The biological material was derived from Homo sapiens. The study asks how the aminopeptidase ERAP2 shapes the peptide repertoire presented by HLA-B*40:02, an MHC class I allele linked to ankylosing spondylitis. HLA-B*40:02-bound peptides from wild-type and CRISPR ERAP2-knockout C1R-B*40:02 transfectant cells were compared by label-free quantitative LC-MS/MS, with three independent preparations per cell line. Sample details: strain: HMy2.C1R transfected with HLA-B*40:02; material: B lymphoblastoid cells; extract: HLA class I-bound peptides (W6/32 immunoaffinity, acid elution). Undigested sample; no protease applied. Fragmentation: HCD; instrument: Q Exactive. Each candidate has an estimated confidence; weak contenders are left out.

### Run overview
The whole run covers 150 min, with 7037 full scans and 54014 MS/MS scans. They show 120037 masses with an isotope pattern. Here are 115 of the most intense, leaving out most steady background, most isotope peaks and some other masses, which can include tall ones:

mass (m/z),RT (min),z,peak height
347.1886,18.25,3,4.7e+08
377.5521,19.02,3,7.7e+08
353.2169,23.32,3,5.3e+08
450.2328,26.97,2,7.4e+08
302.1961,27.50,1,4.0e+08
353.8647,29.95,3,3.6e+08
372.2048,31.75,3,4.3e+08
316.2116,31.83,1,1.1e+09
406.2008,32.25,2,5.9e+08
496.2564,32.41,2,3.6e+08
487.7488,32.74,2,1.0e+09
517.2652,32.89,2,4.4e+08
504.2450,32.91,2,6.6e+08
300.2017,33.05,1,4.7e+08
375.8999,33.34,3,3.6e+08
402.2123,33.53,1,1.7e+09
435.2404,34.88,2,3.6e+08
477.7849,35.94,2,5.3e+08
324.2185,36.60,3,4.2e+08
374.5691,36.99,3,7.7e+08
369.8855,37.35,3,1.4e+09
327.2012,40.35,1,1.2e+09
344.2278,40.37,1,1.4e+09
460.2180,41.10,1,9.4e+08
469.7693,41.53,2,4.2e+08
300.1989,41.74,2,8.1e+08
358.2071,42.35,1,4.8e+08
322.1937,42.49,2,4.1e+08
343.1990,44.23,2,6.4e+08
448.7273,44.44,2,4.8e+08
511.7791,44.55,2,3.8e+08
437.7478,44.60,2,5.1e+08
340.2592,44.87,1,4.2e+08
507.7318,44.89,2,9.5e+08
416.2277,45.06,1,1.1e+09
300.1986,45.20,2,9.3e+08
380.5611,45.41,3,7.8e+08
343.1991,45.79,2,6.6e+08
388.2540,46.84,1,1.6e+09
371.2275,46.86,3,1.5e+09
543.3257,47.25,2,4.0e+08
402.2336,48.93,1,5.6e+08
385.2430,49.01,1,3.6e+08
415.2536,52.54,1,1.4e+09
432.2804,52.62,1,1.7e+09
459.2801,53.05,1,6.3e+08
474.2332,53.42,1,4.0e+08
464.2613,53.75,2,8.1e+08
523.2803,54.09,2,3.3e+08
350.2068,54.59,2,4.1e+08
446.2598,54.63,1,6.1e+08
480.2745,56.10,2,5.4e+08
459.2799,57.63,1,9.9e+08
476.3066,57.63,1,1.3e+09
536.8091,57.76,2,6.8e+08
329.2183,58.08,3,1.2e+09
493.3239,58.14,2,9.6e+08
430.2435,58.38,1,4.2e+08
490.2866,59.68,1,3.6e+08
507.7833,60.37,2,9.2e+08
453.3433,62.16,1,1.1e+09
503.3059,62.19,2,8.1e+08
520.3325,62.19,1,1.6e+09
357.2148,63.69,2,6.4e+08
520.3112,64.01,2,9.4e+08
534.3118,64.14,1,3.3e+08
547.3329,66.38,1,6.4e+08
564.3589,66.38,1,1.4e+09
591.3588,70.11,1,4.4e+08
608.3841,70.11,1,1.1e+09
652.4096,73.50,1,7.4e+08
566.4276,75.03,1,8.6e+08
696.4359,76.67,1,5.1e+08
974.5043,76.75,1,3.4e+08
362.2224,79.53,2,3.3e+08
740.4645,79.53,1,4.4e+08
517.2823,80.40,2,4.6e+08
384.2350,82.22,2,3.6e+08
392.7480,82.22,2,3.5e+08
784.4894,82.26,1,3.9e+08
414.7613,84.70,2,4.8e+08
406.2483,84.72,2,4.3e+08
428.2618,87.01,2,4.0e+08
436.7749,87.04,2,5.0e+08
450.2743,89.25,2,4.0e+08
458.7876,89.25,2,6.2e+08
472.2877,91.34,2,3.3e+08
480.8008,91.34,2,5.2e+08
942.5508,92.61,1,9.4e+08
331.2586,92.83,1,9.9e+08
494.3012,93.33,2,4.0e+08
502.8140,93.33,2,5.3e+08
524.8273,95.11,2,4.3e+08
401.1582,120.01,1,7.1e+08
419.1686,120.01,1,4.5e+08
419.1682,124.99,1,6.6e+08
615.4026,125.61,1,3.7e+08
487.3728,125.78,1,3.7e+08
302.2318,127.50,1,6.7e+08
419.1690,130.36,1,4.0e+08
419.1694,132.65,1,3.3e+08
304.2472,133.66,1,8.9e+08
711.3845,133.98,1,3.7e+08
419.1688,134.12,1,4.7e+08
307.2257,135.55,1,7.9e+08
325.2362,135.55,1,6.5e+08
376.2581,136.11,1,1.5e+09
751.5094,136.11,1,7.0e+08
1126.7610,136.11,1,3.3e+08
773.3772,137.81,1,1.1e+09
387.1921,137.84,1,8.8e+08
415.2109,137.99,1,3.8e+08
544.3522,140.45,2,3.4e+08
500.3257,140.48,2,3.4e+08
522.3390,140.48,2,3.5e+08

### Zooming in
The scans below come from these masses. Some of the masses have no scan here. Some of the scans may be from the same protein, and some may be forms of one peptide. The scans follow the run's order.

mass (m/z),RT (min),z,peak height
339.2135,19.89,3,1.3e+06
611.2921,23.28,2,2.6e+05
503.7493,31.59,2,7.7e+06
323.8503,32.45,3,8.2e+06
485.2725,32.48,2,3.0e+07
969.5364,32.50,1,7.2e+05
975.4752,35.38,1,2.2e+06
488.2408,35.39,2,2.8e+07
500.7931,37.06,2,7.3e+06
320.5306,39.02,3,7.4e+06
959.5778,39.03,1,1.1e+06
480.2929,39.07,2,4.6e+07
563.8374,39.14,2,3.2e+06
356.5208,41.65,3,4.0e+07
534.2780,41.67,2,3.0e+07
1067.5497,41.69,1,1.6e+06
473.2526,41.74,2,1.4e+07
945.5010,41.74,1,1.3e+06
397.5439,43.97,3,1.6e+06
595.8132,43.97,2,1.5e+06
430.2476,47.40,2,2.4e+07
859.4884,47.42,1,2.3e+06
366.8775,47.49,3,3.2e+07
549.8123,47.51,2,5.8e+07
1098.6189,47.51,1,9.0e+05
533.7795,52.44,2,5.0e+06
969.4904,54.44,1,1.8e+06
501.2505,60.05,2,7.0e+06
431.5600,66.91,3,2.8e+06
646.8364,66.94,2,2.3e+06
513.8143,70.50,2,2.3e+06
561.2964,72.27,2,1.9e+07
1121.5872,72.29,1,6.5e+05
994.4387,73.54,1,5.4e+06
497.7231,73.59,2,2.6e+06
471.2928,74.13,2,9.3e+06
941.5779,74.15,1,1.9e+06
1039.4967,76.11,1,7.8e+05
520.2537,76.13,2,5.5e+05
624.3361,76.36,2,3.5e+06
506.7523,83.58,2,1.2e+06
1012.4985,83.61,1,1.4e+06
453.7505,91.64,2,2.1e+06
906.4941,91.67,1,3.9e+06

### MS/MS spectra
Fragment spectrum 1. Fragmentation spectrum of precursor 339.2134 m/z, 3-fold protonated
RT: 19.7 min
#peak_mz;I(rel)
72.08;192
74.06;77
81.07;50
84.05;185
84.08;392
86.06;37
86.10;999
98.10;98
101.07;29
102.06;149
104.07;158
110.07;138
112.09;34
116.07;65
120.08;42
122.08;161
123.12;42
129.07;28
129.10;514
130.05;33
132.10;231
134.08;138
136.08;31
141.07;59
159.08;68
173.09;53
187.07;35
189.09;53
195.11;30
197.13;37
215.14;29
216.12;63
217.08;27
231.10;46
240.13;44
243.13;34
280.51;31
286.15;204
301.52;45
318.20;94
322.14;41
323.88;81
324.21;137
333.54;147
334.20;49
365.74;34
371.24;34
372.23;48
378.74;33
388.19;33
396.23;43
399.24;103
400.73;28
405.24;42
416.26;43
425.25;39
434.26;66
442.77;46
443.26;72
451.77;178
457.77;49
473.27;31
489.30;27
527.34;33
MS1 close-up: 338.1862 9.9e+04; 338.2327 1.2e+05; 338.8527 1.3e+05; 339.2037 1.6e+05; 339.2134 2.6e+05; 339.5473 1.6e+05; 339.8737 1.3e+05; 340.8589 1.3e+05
Assignment: RELKKTQL
P(correct): 0.98
Interpreted peaks: 86.10 imm(L/I) | 84.08 imm(K-17) | 132.10 y1 | 286.15 b2 | 84.05 imm(E-18) | 102.06 imm(E) | 333.54 precursor-17^3+ | 399.24 b3 | 74.06 imm(T) | 434.26 b7-17^2+ | 442.77 b7^2+ | 243.13 y2-17 | 112.09 imm(R-17) | 365.74 y6^2+ | 371.24 a3 | 378.74 b6^2+ | 527.34 b4 | 101.07 imm(Q) | 489.30 y4

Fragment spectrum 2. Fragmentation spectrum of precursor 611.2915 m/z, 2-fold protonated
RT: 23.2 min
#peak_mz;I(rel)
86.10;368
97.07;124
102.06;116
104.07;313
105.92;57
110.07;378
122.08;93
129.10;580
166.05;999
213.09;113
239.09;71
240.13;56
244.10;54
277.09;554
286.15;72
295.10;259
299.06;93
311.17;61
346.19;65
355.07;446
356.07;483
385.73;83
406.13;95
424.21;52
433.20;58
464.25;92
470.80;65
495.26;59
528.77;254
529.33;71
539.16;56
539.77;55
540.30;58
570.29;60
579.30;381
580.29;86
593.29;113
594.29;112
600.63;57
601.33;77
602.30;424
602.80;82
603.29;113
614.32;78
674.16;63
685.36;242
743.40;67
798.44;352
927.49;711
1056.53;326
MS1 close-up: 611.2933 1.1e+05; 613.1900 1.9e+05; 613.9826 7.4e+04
Assignment: REKEAALEEM[Oxidation]
P(correct): 0.95
Interpreted peaks: 166.05 y1 | 927.49 b8 | 277.09 y2-18 | 579.30 precursor-64^2+ | 86.10 imm(L/I) | 798.44 b7 | 1056.53 b9 | 295.10 y2 | 528.77 b9^2+ | 685.36 b6 | 102.06 imm(E) | 406.13 y3-18 | 464.25 b8^2+ | 614.32 b5 | 286.15 b2

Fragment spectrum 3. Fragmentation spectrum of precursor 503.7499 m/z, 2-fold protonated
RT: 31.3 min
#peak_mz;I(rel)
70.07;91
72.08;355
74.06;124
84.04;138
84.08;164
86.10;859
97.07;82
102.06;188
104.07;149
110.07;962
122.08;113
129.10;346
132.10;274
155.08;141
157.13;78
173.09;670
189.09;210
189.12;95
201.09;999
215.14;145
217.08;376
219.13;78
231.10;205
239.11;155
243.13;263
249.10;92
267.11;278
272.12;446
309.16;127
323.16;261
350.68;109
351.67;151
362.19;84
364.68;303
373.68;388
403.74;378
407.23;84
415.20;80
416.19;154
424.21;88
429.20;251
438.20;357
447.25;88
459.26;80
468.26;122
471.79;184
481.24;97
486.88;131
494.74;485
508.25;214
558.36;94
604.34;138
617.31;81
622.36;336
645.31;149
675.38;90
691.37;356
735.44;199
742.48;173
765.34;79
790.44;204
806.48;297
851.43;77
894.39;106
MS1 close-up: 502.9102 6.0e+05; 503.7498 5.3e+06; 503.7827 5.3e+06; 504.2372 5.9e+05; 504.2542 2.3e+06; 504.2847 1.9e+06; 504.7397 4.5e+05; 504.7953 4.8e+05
Assignment: HELQHTEL
P(correct): 0.99
Interpreted peaks: 110.07 imm(H) | 86.10 imm(L/I) | 494.74 precursor-18^2+ | 373.68 b6^2+ | 438.20 b7^2+ | 364.68 b6-18^2+ | 267.11 b2 | 132.10 y1 | 243.13 y2-18 | 323.16 b5^2+ | 429.20 b7-18^2+ | 508.25 b4 | 102.06 imm(E) | 239.11 a2 | 645.31 b5 | 84.04 imm(E-18) | 74.06 imm(T) | 481.24 y4-18 | 249.10 b2-18 | 362.19 y3 | 617.31 a5 | 851.43 y7-18
Another precursor seems to contribute: AEALSKM[Oxidation]KL, charge 2, m/z 503.78; its peaks: 201.09 b2 | 272.12 b3 | 407.23 y3 | 622.36 y5 | 735.44 y6 | 806.48 y7

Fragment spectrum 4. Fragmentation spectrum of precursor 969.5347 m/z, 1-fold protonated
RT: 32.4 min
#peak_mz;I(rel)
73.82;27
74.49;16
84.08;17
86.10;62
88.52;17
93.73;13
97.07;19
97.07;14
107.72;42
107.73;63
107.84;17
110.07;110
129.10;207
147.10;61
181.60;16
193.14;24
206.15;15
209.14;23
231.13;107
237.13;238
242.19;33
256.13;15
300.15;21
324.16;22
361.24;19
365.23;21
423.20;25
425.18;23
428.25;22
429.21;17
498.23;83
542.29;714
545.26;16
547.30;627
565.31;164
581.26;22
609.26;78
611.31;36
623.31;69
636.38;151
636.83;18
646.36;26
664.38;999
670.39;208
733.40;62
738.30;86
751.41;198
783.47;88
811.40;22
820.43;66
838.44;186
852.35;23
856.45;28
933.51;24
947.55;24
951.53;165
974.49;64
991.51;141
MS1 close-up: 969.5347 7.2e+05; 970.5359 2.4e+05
Assignment: GEIKHVSSL
P(correct): 0.99
Interpreted peaks: 664.38 b6 | 542.29 y5 | 547.30 b5-18 | 237.13 int. HV | 670.39 y6 | 751.41 b7 | 838.44 b8 | 951.53 precursor-18 | 565.31 b5 | 636.38 a6 | 110.07 imm(H) | 783.47 y7 | 820.43 b8-18 | 733.40 b7-18 | 86.10 imm(L/I) | 242.19 int. IK | 646.36 b6-18 | 209.14 int. HV-28 | 428.25 b4 | 324.16 int. HVS | 300.15 b3 | 365.23 int. KHV | 84.08 imm(K-17)

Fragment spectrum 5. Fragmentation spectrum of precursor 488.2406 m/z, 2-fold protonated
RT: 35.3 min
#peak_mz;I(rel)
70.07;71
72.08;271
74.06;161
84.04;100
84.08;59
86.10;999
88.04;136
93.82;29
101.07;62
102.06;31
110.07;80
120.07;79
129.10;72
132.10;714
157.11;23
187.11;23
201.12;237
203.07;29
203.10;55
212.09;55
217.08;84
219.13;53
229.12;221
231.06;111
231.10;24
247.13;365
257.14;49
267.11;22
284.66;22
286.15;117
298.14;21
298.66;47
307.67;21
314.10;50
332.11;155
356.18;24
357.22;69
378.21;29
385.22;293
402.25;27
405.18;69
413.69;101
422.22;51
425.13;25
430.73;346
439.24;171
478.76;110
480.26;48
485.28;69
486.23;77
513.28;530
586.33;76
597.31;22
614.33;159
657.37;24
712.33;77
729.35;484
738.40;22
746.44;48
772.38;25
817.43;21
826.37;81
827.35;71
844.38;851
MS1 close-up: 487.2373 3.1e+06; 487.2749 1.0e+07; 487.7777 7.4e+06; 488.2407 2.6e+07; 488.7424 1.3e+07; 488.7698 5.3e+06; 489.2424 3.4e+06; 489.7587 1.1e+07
Assignment: REVTQDDL
P(correct): 0.95
Interpreted peaks: 86.10 imm(L/I) | 844.38 b7 | 132.10 y1 | 729.35 b6 | 247.13 y2 | 385.22 b3 | 72.08 imm(V) | 201.12 int. VT | 229.12 y2-18 | 74.06 imm(T) | 614.33 b5 | 88.04 imm(D) | 286.15 b2 | 231.06 int. DD | 413.69 b7-18^2+ | 84.04 imm(E-18) | 826.37 b7-18 | 712.33 b6-17 | 586.33 a5 | 827.35 b7-17 | 357.22 a3 | 101.07 imm(Q) | 298.66 b5-18^2+ | 102.06 imm(E) | 203.07 int. DD-28 | 356.18 b6-18^2+ | 307.67 b5^2+

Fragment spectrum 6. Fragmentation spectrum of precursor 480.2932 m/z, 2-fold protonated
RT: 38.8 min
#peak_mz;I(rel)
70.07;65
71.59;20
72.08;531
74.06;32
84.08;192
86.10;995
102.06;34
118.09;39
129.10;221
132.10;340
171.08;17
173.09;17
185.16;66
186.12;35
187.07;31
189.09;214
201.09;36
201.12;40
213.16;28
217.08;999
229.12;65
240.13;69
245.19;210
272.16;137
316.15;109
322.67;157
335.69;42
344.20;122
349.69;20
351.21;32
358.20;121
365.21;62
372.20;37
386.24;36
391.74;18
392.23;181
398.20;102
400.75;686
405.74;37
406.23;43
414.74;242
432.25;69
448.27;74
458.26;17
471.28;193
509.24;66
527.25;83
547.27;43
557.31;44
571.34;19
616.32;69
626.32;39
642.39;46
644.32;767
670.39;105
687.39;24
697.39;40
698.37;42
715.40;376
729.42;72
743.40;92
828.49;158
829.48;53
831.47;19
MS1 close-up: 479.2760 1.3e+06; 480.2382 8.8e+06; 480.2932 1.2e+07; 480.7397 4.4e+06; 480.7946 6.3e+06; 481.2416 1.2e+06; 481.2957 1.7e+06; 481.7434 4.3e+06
Assignment: KEKTEVIL
P(correct): 0.95
Interpreted peaks: 86.10 imm(L/I) | 72.08 imm(V) | 715.40 b6 | 132.10 y1 | 414.74 b7^2+ | 245.19 y2 | 84.08 imm(K-17) | 828.49 b7 | 358.20 b6^2+ | 240.13 b2-18 | 406.23 b7-17^2+ | 698.37 b6-17 | 697.39 b6-18 | 405.74 b7-18^2+ | 386.24 b3 | 102.06 imm(E) | 74.06 imm(T) | 349.69 b6-17^2+ | 458.26 int. KTEV

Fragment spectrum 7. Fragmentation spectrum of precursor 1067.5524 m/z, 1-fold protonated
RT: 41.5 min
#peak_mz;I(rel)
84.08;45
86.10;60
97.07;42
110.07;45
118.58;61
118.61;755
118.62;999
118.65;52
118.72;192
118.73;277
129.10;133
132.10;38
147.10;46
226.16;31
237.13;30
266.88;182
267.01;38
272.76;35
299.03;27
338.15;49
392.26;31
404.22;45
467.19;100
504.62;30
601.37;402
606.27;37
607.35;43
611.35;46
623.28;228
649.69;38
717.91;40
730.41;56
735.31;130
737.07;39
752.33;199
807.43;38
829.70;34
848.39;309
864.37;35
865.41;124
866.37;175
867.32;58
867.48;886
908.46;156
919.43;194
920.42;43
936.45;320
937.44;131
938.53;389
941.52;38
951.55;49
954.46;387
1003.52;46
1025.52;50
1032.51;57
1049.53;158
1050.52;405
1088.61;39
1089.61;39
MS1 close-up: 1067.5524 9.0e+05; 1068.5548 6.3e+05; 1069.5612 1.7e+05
Assignment: AEHERELAL
P(correct): 0.99
Interpreted peaks: 867.48 y7 | 1050.52 precursor-17 | 601.37 y5 | 936.45 b8 | 848.39 b7-17 | 623.28 b5 | 752.33 b6 | 919.43 b8-17 | 1049.53 precursor-18 | 908.46 a8 | 735.31 b6-17 | 865.41 b7 | 467.19 b4 | 86.10 imm(L/I) | 730.41 y6 | 338.15 b3 | 110.07 imm(H) | 132.10 y1 | 606.27 b5-17

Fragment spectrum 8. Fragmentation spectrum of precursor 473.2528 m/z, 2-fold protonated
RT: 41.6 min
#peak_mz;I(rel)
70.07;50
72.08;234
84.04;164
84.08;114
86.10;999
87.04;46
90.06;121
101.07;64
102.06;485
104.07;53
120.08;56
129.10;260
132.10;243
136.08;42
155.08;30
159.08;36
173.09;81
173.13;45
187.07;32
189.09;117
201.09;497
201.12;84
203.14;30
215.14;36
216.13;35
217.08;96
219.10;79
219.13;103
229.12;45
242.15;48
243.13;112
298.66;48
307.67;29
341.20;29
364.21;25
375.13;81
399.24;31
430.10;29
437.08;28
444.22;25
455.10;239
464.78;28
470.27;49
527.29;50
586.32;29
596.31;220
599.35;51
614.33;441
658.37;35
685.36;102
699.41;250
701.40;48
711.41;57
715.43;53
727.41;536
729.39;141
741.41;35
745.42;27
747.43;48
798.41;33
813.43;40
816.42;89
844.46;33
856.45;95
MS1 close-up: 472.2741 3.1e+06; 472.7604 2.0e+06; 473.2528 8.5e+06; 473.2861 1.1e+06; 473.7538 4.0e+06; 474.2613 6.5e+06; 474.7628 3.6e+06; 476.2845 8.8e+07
Assignment: REIAGSLEA
P(correct): 0.95
Interpreted peaks: 86.10 imm(L/I) | 727.41 b7 | 201.09 y2-18 | 102.06 imm(E) | 614.33 b6 | 699.41 a7 | 596.31 b6-18 | 84.04 imm(E-18) | 90.06 y1 | 243.13 int. EI | 856.45 b8 | 201.12 int. SL | 219.10 y2 | 527.29 b5 | 470.27 b4 | 298.66 b6-18^2+ | 242.15 int. IAG | 173.13 int. SL-28 | 215.14 int. EI-28 | 399.24 b3 | 307.67 b6^2+ | 364.21 b7^2+

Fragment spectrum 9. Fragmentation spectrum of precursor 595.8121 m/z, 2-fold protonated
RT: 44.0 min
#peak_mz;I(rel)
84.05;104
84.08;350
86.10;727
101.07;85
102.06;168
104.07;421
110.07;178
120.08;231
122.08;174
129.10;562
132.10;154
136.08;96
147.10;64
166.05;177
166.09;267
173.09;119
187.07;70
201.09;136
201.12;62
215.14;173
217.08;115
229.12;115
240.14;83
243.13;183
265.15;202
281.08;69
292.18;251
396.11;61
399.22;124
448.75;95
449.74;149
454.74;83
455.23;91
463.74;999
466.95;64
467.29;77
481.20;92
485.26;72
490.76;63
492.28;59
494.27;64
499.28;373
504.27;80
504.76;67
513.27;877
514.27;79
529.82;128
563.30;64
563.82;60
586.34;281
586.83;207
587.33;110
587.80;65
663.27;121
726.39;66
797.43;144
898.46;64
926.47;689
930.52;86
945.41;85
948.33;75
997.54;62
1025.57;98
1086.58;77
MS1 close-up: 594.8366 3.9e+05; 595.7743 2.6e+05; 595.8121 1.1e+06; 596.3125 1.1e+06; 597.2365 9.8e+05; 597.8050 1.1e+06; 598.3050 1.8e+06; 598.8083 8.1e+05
Assignment: KERGPSAAEVF
P(correct): 0.90
Interpreted peaks: 463.74 b9^2+ | 513.27 b10^2+ | 926.47 b9 | 84.08 imm(K-17) | 166.09 y1 | 120.08 imm(F) | 265.15 y2 | 102.06 imm(E) | 797.43 b8 | 399.22 b8^2+ | 84.05 imm(E-18) | 455.23 b9-17^2+ | 454.74 b9-18^2+ | 240.14 b2-18 | 504.27 b10-18^2+ | 504.76 b10-17^2+ | 726.39 b7

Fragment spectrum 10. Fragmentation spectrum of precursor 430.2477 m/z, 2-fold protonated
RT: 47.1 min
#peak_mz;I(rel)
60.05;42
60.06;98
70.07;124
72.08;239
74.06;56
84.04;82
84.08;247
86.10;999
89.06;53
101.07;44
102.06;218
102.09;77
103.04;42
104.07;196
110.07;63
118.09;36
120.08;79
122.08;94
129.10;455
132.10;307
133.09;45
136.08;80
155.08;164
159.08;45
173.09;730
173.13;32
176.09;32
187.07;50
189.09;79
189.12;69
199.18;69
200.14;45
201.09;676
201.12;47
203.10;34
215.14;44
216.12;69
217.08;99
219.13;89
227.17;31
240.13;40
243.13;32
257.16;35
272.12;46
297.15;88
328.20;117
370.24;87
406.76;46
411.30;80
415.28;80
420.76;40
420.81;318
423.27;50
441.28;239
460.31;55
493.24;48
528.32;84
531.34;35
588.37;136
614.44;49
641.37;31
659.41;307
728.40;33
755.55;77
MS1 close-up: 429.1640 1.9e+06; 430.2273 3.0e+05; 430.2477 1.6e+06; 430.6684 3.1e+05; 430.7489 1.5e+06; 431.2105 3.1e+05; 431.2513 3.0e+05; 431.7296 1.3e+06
Assignment: AEAGAKISI
P(correct): 0.99
Interpreted peaks: 86.10 imm(L/I) | 173.09 a2 | 201.09 b2 | 132.10 y1 | 659.41 y7 | 84.08 imm(K-17) | 102.06 imm(E) | 588.37 y6 | 328.20 int. AGAK | 219.13 y2 | 370.24 int. GAKI | 84.04 imm(E-18) | 460.31 y4 | 201.12 y2-18 | 272.12 b3 | 200.14 int. AK | 60.05 imm(S) | 257.16 int. GAK | 531.34 y5 | 728.40 b8 | 641.37 b7

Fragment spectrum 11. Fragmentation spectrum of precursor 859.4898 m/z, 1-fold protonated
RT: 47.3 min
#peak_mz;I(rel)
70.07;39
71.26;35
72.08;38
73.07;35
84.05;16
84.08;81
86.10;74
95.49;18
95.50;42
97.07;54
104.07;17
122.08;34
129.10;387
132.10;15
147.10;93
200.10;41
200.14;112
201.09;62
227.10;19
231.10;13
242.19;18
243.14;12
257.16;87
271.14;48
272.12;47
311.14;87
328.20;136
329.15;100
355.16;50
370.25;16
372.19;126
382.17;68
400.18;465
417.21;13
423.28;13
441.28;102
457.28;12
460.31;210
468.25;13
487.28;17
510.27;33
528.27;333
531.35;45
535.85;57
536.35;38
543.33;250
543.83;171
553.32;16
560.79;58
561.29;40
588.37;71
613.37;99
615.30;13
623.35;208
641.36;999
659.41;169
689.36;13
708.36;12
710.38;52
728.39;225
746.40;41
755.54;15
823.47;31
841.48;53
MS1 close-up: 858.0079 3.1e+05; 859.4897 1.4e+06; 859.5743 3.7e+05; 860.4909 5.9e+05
The same neutral mass as scan 10, in a different charge state and at about the same time. The peaks in common include that scan's b3, b7, b8, y1, y4, y5, y6 and y7.
Assignment: AEAGAKISI
P(correct): 0.99
Interpreted peaks: 641.36 b7 | 400.18 b5 | 528.27 b6 | 728.39 b8 | 460.31 y4 | 623.35 b7-18 | 659.41 y7 | 328.20 int. AGAK | 372.19 a5 | 200.14 int. AK | 329.15 b4 | 613.37 a7 | 257.16 int. GAK | 311.14 b4-18 | 84.08 imm(K-17) | 86.10 imm(L/I) | 588.37 y6 | 382.17 b5-18 | 201.09 b2 | 841.48 precursor-18 | 710.38 b8-18 | 272.12 b3 | 531.35 y5 | 200.10 int. AGA | 510.27 b6-18 | 242.19 int. KI | 370.25 int. GAKI | 84.05 imm(E-18) | 132.10 y1

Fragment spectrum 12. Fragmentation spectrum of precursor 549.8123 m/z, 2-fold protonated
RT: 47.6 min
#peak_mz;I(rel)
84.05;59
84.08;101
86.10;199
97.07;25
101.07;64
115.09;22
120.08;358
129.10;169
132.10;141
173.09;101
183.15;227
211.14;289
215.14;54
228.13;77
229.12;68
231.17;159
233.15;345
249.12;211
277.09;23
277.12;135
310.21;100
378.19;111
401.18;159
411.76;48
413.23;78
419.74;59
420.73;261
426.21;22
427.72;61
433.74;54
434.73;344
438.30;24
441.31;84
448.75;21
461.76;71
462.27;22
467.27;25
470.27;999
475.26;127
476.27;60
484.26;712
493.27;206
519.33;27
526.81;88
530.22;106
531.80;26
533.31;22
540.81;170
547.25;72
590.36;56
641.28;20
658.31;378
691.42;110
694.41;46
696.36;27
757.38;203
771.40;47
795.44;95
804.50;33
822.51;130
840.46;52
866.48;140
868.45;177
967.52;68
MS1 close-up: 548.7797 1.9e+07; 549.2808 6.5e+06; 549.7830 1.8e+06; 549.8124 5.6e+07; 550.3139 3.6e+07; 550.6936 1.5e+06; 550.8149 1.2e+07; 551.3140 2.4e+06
Assignment: FEKKYVATL
P(correct): 0.99
Interpreted peaks: 484.26 b8^2+ | 120.08 imm(F) | 233.15 y2 | 249.12 a2 | 86.10 imm(L/I) | 540.81 precursor-18^2+ | 132.10 y1 | 866.48 b7 | 277.12 b2 | 822.51 y7 | 475.26 b8-18^2+ | 84.08 imm(K-17) | 795.44 b6 | 967.52 b8 | 84.05 imm(E-18) | 433.74 b7^2+ | 215.14 y2-18 | 411.76 y7^2+ | 694.41 y6 | 804.50 y7-18 | 696.36 b5 | 519.33 int. KKYV | 467.27 y8-18^2+ | 533.31 b4 | 462.27 int. KYVA

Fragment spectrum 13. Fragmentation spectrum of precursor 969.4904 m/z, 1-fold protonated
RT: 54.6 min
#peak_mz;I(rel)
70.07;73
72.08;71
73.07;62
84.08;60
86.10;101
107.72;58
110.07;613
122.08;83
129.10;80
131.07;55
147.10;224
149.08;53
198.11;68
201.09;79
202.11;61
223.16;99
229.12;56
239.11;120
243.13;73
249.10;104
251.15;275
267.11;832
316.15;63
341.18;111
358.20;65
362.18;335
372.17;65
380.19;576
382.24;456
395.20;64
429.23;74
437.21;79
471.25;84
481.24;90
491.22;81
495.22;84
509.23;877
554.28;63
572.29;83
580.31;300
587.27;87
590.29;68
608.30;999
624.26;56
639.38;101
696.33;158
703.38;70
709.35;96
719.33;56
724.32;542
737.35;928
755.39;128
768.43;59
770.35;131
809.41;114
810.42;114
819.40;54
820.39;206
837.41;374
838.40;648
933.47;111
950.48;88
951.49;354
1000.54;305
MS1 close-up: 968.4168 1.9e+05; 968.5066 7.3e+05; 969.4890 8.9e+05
Assignment: HEIEVETI
P(correct): 0.98
Interpreted peaks: 608.30 b5 | 737.35 b6 | 509.23 b4 | 267.11 b2 | 110.07 imm(H) | 380.19 b3 | 951.49 precursor-18 | 580.31 a5 | 820.39 b7-18 | 239.11 a2 | 86.10 imm(L/I) | 709.35 a6 | 481.24 a4 | 471.25 int. EIEV | 572.29 y5-18 | 491.22 b4-18 | 243.13 int. EI | 72.08 imm(V) | 703.38 y6 | 372.17 int. EIE | 229.12 int. EV | 719.33 b6-18

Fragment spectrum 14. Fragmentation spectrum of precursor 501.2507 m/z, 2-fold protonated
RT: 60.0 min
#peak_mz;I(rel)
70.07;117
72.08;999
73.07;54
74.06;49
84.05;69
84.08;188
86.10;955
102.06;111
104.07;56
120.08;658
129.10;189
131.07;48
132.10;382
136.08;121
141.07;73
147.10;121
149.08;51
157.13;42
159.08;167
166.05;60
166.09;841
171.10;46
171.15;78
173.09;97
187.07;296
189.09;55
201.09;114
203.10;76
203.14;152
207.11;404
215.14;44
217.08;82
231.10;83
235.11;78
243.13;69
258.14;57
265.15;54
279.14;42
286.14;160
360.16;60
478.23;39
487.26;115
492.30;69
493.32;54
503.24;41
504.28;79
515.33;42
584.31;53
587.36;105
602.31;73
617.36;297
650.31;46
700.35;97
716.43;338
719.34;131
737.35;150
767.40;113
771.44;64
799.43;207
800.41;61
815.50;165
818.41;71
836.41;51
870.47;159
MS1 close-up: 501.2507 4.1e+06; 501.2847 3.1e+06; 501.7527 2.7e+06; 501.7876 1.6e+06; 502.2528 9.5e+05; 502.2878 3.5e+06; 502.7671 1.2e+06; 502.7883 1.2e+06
Assignment: SATKDFSVF
P(correct): 0.50
Lower-ranked matches: SFDKTASVF (prob. 0.30); something unlisted (prob. 0.20)
Interpreted peaks (top candidate): 72.08 imm(V) | 166.09 y1 | 120.08 imm(F) | 84.08 imm(K-17) | 159.08 b2 | 737.35 b7 | 719.34 b7-18 | 141.07 b2-18 | 818.41 b8-18 | 265.15 y2 | 836.41 b8 | 74.06 imm(T) | 650.31 b6 | 503.24 b5 | 478.23 int. KDFS

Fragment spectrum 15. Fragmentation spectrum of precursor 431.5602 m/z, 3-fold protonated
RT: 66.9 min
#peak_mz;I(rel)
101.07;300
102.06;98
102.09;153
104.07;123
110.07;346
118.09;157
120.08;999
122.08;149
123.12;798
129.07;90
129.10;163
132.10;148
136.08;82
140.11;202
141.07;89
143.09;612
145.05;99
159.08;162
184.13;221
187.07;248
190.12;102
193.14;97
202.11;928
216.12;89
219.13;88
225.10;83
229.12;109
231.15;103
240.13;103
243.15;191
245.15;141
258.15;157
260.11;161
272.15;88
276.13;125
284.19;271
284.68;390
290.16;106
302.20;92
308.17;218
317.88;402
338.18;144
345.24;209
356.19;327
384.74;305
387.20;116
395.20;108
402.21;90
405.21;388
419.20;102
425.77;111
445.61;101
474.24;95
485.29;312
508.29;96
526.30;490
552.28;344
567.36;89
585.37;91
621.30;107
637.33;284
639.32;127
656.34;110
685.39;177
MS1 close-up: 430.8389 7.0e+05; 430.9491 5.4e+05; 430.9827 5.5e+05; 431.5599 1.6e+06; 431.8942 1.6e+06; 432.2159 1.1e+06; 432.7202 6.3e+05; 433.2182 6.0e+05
Assignment: KEFFSQGIHSL
P(correct): 0.99
Interpreted peaks: 120.08 imm(F) | 526.30 y5 | 405.21 b3 | 110.07 imm(H) | 552.28 b4 | 356.19 y3 | 101.07 imm(Q) | 637.33 y6-17 | 308.17 int. GIH | 258.15 b2 | 132.10 y1 | 338.18 y3-18 | 639.32 b5 | 387.20 b3-18 | 395.20 int. GIHS | 621.30 b5-18 | 240.13 b2-18 | 102.06 imm(E) | 508.29 y5-18 | 219.13 y2

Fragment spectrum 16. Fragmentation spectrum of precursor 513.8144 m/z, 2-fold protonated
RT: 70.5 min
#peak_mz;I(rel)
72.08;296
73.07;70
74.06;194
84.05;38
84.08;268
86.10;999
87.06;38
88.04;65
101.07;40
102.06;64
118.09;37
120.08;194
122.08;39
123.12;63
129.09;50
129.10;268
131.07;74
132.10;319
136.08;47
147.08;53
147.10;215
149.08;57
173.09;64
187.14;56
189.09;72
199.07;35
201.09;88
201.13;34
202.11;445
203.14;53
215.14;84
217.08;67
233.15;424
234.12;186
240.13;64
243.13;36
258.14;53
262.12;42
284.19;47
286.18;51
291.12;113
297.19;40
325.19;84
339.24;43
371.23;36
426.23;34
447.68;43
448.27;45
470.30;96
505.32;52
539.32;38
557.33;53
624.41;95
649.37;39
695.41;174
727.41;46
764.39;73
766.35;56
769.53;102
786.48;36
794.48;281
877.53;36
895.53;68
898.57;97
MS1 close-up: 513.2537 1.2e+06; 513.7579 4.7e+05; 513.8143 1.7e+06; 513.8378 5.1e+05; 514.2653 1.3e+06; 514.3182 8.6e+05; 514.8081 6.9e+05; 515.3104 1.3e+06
Assignment: KEVLPAGVTI
P(correct): 0.99
Interpreted peaks: 86.10 imm(L/I) | 233.15 y2 | 132.10 y1 | 72.08 imm(V) | 794.48 b8 | 84.08 imm(K-17) | 74.06 imm(T) | 695.41 b7 | 470.30 b4 | 325.19 int. PAGV | 215.14 y2-18 | 102.06 imm(E) | 240.13 b2-18 | 557.33 y6 | 258.14 b2 | 448.27 b9^2+ | 539.32 y6-18 | 84.05 imm(E-18) | 371.23 y4-18 | 201.13 int. VT | 426.23 int. PAGVT

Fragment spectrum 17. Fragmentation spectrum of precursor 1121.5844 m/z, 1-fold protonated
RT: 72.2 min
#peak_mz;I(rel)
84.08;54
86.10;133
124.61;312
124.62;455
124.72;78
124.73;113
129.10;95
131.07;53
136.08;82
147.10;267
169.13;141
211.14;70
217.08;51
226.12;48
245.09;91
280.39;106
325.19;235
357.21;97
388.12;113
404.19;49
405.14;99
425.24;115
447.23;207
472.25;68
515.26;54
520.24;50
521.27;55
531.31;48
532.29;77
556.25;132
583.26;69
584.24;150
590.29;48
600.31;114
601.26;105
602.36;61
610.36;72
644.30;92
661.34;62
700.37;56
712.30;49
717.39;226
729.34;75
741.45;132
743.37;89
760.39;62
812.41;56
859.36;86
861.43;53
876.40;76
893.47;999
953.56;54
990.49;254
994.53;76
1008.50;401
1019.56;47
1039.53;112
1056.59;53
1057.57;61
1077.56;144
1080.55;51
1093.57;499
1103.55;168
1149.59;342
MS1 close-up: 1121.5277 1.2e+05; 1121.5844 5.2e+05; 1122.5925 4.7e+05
Assignment: VEFREVTEL
P(correct): 0.98
Interpreted peaks: 893.47 y7 | 990.49 b8 | 86.10 imm(L/I) | 644.30 b5-17 | 743.37 b6-17 | 532.29 b4 | 760.39 b6 | 661.34 b5 | 515.26 b4-17 | 861.43 b7 | 590.29 y5

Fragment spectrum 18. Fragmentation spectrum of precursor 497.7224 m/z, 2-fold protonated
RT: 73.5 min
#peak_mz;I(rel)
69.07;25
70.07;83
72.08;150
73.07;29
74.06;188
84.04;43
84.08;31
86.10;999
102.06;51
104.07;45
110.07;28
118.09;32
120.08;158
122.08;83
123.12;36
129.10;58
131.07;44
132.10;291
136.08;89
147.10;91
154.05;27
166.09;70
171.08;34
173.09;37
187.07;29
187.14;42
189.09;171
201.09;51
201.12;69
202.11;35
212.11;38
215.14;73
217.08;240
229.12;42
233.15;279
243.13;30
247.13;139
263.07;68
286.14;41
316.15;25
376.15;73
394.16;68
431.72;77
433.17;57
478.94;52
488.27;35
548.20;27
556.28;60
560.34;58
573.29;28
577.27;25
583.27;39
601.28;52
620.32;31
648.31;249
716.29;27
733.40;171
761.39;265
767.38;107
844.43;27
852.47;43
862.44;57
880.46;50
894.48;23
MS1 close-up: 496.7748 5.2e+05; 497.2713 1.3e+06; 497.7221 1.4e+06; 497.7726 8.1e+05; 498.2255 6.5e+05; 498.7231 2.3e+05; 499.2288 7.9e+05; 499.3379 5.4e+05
Assignment: SEVDGLM[Oxidation]DL
P(correct): 0.99
Interpreted peaks: 86.10 imm(L/I) | 132.10 y1 | 217.08 b2 | 189.09 a2 | 72.08 imm(V) | 247.13 y2 | 376.15 y3-18 | 394.16 y3 | 433.17 int. DGLM[Oxidation] | 601.28 b6 | 102.06 imm(E) | 84.04 imm(E-18) | 229.12 y2-18 | 286.14 int. DGL | 583.27 b6-18 | 573.29 a6 | 316.15 b3

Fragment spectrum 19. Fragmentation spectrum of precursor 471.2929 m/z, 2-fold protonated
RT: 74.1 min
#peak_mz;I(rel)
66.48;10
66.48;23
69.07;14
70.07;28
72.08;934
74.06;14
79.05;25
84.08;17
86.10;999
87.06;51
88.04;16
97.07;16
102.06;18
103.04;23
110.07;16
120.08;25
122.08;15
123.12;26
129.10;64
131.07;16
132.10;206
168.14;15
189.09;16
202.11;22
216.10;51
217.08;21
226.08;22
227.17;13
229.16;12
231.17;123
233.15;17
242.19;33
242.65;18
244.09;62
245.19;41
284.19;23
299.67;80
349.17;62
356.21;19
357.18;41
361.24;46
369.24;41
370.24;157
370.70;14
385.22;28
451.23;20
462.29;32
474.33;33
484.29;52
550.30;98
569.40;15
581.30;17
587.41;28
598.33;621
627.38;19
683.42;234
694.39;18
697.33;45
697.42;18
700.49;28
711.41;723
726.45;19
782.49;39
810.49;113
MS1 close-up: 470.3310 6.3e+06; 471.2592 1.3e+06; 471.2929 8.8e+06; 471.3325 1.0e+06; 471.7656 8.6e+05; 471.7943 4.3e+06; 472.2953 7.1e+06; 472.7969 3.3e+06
Assignment: REVVNIVL
P(correct): 0.98
Interpreted peaks: 86.10 imm(L/I) | 72.08 imm(V) | 711.41 b6 | 598.33 b5 | 683.42 a6 | 132.10 y1 | 231.17 y2 | 810.49 b7 | 299.67 b5^2+ | 484.29 b4 | 87.06 imm(N) | 462.29 precursor-18^2+ | 385.22 b3 | 356.21 b6^2+ | 242.65 b4^2+ | 102.06 imm(E) | 694.39 b6-17 | 581.30 b5-17

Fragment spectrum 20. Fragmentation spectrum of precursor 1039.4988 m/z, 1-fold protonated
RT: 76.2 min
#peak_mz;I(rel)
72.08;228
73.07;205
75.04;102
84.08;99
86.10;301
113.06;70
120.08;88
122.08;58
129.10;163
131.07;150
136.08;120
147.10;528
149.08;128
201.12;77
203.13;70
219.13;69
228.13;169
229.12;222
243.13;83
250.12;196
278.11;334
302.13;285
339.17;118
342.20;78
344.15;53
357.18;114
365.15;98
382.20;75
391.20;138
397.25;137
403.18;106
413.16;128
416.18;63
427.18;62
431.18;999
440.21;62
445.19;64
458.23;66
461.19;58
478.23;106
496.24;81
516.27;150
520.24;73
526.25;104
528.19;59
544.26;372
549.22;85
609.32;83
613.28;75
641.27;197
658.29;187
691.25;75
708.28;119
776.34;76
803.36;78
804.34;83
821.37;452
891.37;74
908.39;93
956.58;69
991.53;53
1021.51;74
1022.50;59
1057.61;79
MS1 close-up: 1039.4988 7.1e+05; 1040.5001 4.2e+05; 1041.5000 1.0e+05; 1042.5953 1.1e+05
Assignment: SDVEINYSL
P(correct): 0.99
Interpreted peaks: 431.18 b4 | 821.37 b7 | 544.26 b5 | 278.11 int. NY | 86.10 imm(L/I) | 302.13 b3 | 72.08 imm(V) | 229.12 int. VE | 641.27 b6-17 | 250.12 int. NY-28 | 228.13 int. IN | 516.27 a5 | 391.20 int. INY | 413.16 b4-18 | 136.08 imm(Y) | 339.17 int. EIN-18 | 357.18 int. EIN | 403.18 a4 | 478.23 y4-18 | 526.25 b5-18 | 365.15 int. NYS | 908.39 b8 | 609.32 y5 | 243.13 int. EI | 804.34 b7-17 | 496.24 y4 | 342.20 int. VEI | 803.36 b7-18 | 201.12 y2-18 | 382.20 y3 | 891.37 b8-17 | 520.24 int. EINY | 219.13 y2 | 344.15 int. DVE

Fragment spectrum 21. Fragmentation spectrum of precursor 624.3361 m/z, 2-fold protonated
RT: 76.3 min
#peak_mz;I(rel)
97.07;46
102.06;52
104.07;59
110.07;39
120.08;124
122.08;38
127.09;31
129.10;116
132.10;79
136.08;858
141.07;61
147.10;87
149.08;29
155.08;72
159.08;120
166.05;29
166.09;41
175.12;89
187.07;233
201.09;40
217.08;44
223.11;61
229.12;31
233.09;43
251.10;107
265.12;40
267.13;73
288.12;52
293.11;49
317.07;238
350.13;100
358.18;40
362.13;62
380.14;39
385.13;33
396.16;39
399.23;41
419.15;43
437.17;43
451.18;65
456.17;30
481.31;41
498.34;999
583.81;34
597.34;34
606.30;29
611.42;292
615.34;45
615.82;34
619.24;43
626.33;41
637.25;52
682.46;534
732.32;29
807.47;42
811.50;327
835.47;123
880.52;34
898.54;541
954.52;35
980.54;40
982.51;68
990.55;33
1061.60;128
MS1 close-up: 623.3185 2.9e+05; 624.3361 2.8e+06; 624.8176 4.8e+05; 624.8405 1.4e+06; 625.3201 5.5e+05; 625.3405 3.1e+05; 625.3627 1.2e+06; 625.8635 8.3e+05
Assignment: GEYSEAIPILR
P(correct): 0.99
Interpreted peaks: 498.34 y4 | 136.08 imm(Y) | 898.54 y8 | 682.46 y6 | 811.50 y7 | 611.42 y5 | 187.07 b2 | 1061.60 y9 | 159.08 a2 | 251.10 int. YS | 350.13 b3 | 175.12 y1 | 451.18 int. YSEA | 362.13 int. EYS-18 | 223.11 int. YS-28 | 288.12 int. SEA | 637.25 b6 | 102.06 imm(E) | 293.11 int. EY | 615.34 precursor-18^2+ | 217.08 int. SE | 419.15 b4-18 | 437.17 b4 | 619.24 b6-18 | 233.09 int. YS-18 | 201.09 int. EA | 265.12 int. EY-28 | 380.14 int. EYS | 615.82 precursor-17^2+ | 880.52 y8-18 | 732.32 b7-18

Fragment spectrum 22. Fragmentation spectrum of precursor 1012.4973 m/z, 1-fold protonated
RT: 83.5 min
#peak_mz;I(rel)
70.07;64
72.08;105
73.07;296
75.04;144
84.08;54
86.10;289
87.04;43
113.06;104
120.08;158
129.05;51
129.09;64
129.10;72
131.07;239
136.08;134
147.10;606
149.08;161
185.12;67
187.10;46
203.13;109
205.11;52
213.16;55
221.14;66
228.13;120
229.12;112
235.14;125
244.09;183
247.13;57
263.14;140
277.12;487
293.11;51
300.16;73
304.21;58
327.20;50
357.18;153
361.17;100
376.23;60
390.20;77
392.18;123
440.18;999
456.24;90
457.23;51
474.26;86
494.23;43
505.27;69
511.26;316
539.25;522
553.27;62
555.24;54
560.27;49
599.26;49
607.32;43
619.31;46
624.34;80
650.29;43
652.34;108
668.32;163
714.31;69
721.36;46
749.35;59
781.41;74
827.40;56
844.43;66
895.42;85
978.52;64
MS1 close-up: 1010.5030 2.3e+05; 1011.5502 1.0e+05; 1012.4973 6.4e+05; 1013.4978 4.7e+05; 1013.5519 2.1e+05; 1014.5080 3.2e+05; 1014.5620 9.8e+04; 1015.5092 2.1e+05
Assignment: FEYVINEV
P(correct): 0.99
Interpreted peaks: 440.18 b3 | 539.25 b4 | 277.12 b2 | 511.26 a4 | 86.10 imm(L/I) | 120.08 imm(F) | 357.18 int. INE | 136.08 imm(Y) | 392.18 int. EYV | 229.12 y2-18 | 652.34 b5 | 72.08 imm(V) | 361.17 y3 | 456.24 y4-18 | 474.26 y4 | 895.42 b7 | 624.34 a5 | 505.27 int. EYVI | 749.35 b6-17 | 247.13 y2 | 457.23 y4-17 | 327.20 int. VIN

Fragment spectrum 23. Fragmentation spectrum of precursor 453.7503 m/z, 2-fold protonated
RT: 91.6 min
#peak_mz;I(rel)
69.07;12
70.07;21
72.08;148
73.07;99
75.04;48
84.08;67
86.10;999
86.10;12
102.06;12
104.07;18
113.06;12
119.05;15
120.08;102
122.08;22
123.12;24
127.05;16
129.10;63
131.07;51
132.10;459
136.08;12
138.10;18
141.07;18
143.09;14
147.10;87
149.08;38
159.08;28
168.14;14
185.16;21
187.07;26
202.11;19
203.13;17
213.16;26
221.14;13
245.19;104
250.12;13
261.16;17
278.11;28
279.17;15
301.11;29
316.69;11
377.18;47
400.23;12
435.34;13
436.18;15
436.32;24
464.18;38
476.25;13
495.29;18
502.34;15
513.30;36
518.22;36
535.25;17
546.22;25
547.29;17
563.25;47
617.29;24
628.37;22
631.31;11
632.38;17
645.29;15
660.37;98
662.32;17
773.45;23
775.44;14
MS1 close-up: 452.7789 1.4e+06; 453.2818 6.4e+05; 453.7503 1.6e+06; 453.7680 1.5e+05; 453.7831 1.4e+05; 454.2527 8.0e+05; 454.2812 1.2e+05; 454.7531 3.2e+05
Assignment: GENYVVLL
P(correct): 0.95
Interpreted peaks: 86.10 imm(L/I) | 132.10 y1 | 72.08 imm(V) | 245.19 y2 | 377.18 int. NYV | 563.25 b5 | 464.18 b4 | 301.11 b3 | 278.11 int. NY | 159.08 a2 | 213.16 int. VL | 187.07 b2 | 546.22 b5-17 | 185.16 int. VL-28 | 535.25 a5 | 662.32 b6 | 436.18 a4 | 645.29 b6-17 | 250.12 int. NY-28 | 476.25 int. NYVV | 102.06 imm(E) | 136.08 imm(Y)

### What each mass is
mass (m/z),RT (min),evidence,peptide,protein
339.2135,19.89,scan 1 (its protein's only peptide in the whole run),RELKKTQL,MRPS7 (rests on one peptide)
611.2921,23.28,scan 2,REKEAALEEM[Oxidation],LRIF1
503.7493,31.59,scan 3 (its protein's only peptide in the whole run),HELQHTEL,NLRC3 (rests on one peptide)
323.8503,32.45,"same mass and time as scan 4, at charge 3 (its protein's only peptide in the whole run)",GEIKHVSSL,SPECC1 (rests on one peptide)
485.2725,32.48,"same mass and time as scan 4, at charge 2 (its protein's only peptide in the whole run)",GEIKHVSSL,SPECC1 (rests on one peptide)
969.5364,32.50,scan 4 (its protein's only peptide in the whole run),GEIKHVSSL,SPECC1 (rests on one peptide)
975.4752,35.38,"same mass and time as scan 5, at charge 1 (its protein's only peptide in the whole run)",REVTQDDL,MED26 (rests on one peptide)
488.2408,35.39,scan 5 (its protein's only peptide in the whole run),REVTQDDL,MED26 (rests on one peptide)
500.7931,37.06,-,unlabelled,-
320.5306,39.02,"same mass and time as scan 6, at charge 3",KEKTEVIL,THOC2
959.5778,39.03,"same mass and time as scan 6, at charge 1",KEKTEVIL,THOC2
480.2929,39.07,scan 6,KEKTEVIL,THOC2
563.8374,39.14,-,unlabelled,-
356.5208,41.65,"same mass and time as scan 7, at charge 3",AEHERELAL,SPTBN1 (or a close relative)
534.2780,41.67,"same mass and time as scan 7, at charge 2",AEHERELAL,SPTBN1 (or a close relative)
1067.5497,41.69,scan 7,AEHERELAL,SPTBN1 (or a close relative)
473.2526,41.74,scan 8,REIAGSLEA,COG2
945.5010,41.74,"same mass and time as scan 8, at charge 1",REIAGSLEA,COG2
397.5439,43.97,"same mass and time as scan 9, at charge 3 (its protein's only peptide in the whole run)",KERGPSAAEVF,KBTBD6 (or a close relative) (rests on one peptide)
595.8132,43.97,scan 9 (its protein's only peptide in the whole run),KERGPSAAEVF,KBTBD6 (or a close relative) (rests on one peptide)
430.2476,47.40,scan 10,AEAGAKISI,APOBEC3G
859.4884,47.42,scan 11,AEAGAKISI,APOBEC3G
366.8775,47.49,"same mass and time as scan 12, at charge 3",FEKKYVATL,RAN
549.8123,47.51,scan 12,FEKKYVATL,RAN
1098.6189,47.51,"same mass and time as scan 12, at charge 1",FEKKYVATL,RAN
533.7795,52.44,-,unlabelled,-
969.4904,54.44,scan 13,HEIEVETI,YY1
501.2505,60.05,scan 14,SATKDFSVF (uncertain),-
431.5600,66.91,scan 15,KEFFSQGIHSL,LTN1
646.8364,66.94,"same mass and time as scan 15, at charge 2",KEFFSQGIHSL,LTN1
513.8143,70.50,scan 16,KEVLPAGVTI,NFATC2
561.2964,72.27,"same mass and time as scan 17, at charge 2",VEFREVTEL,GTF2A2
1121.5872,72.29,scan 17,VEFREVTEL,GTF2A2
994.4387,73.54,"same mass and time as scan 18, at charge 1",SEVDGLM[Oxidation]DL,DHDDS
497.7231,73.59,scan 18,SEVDGLM[Oxidation]DL,DHDDS
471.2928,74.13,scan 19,REVVNIVL,LRIF1
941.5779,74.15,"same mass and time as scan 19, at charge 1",REVVNIVL,LRIF1
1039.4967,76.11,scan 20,SDVEINYSL,NOMO2 (or a close relative)
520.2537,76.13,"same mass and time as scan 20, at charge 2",SDVEINYSL,NOMO2 (or a close relative)
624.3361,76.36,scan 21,GEYSEAIPILR,FKBP8
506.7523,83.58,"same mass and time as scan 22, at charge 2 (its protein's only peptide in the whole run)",FEYVINEV,DCAF15 (rests on one peptide)
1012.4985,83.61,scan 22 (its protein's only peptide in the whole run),FEYVINEV,DCAF15 (rests on one peptide)
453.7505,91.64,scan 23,GENYVVLL,NOMO2 (or a close relative)
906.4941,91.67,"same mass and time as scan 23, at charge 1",GENYVVLL,NOMO2 (or a close relative)

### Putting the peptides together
- Scans 2 and 19: 2 peptides of Ligand-dependent nuclear receptor-interacting factor 1 (LRIF1, Q5T3J3). These scans cover residues 409-416 and 753-762 of its 769 residues.
- Scans 20 and 23: 2 peptides of BOS complex subunit NOMO2 (NOMO2, Q5JPE7). These scans cover residues 45-53 and 1107-1114 of its 1267 residues. Each could also come from a close relative.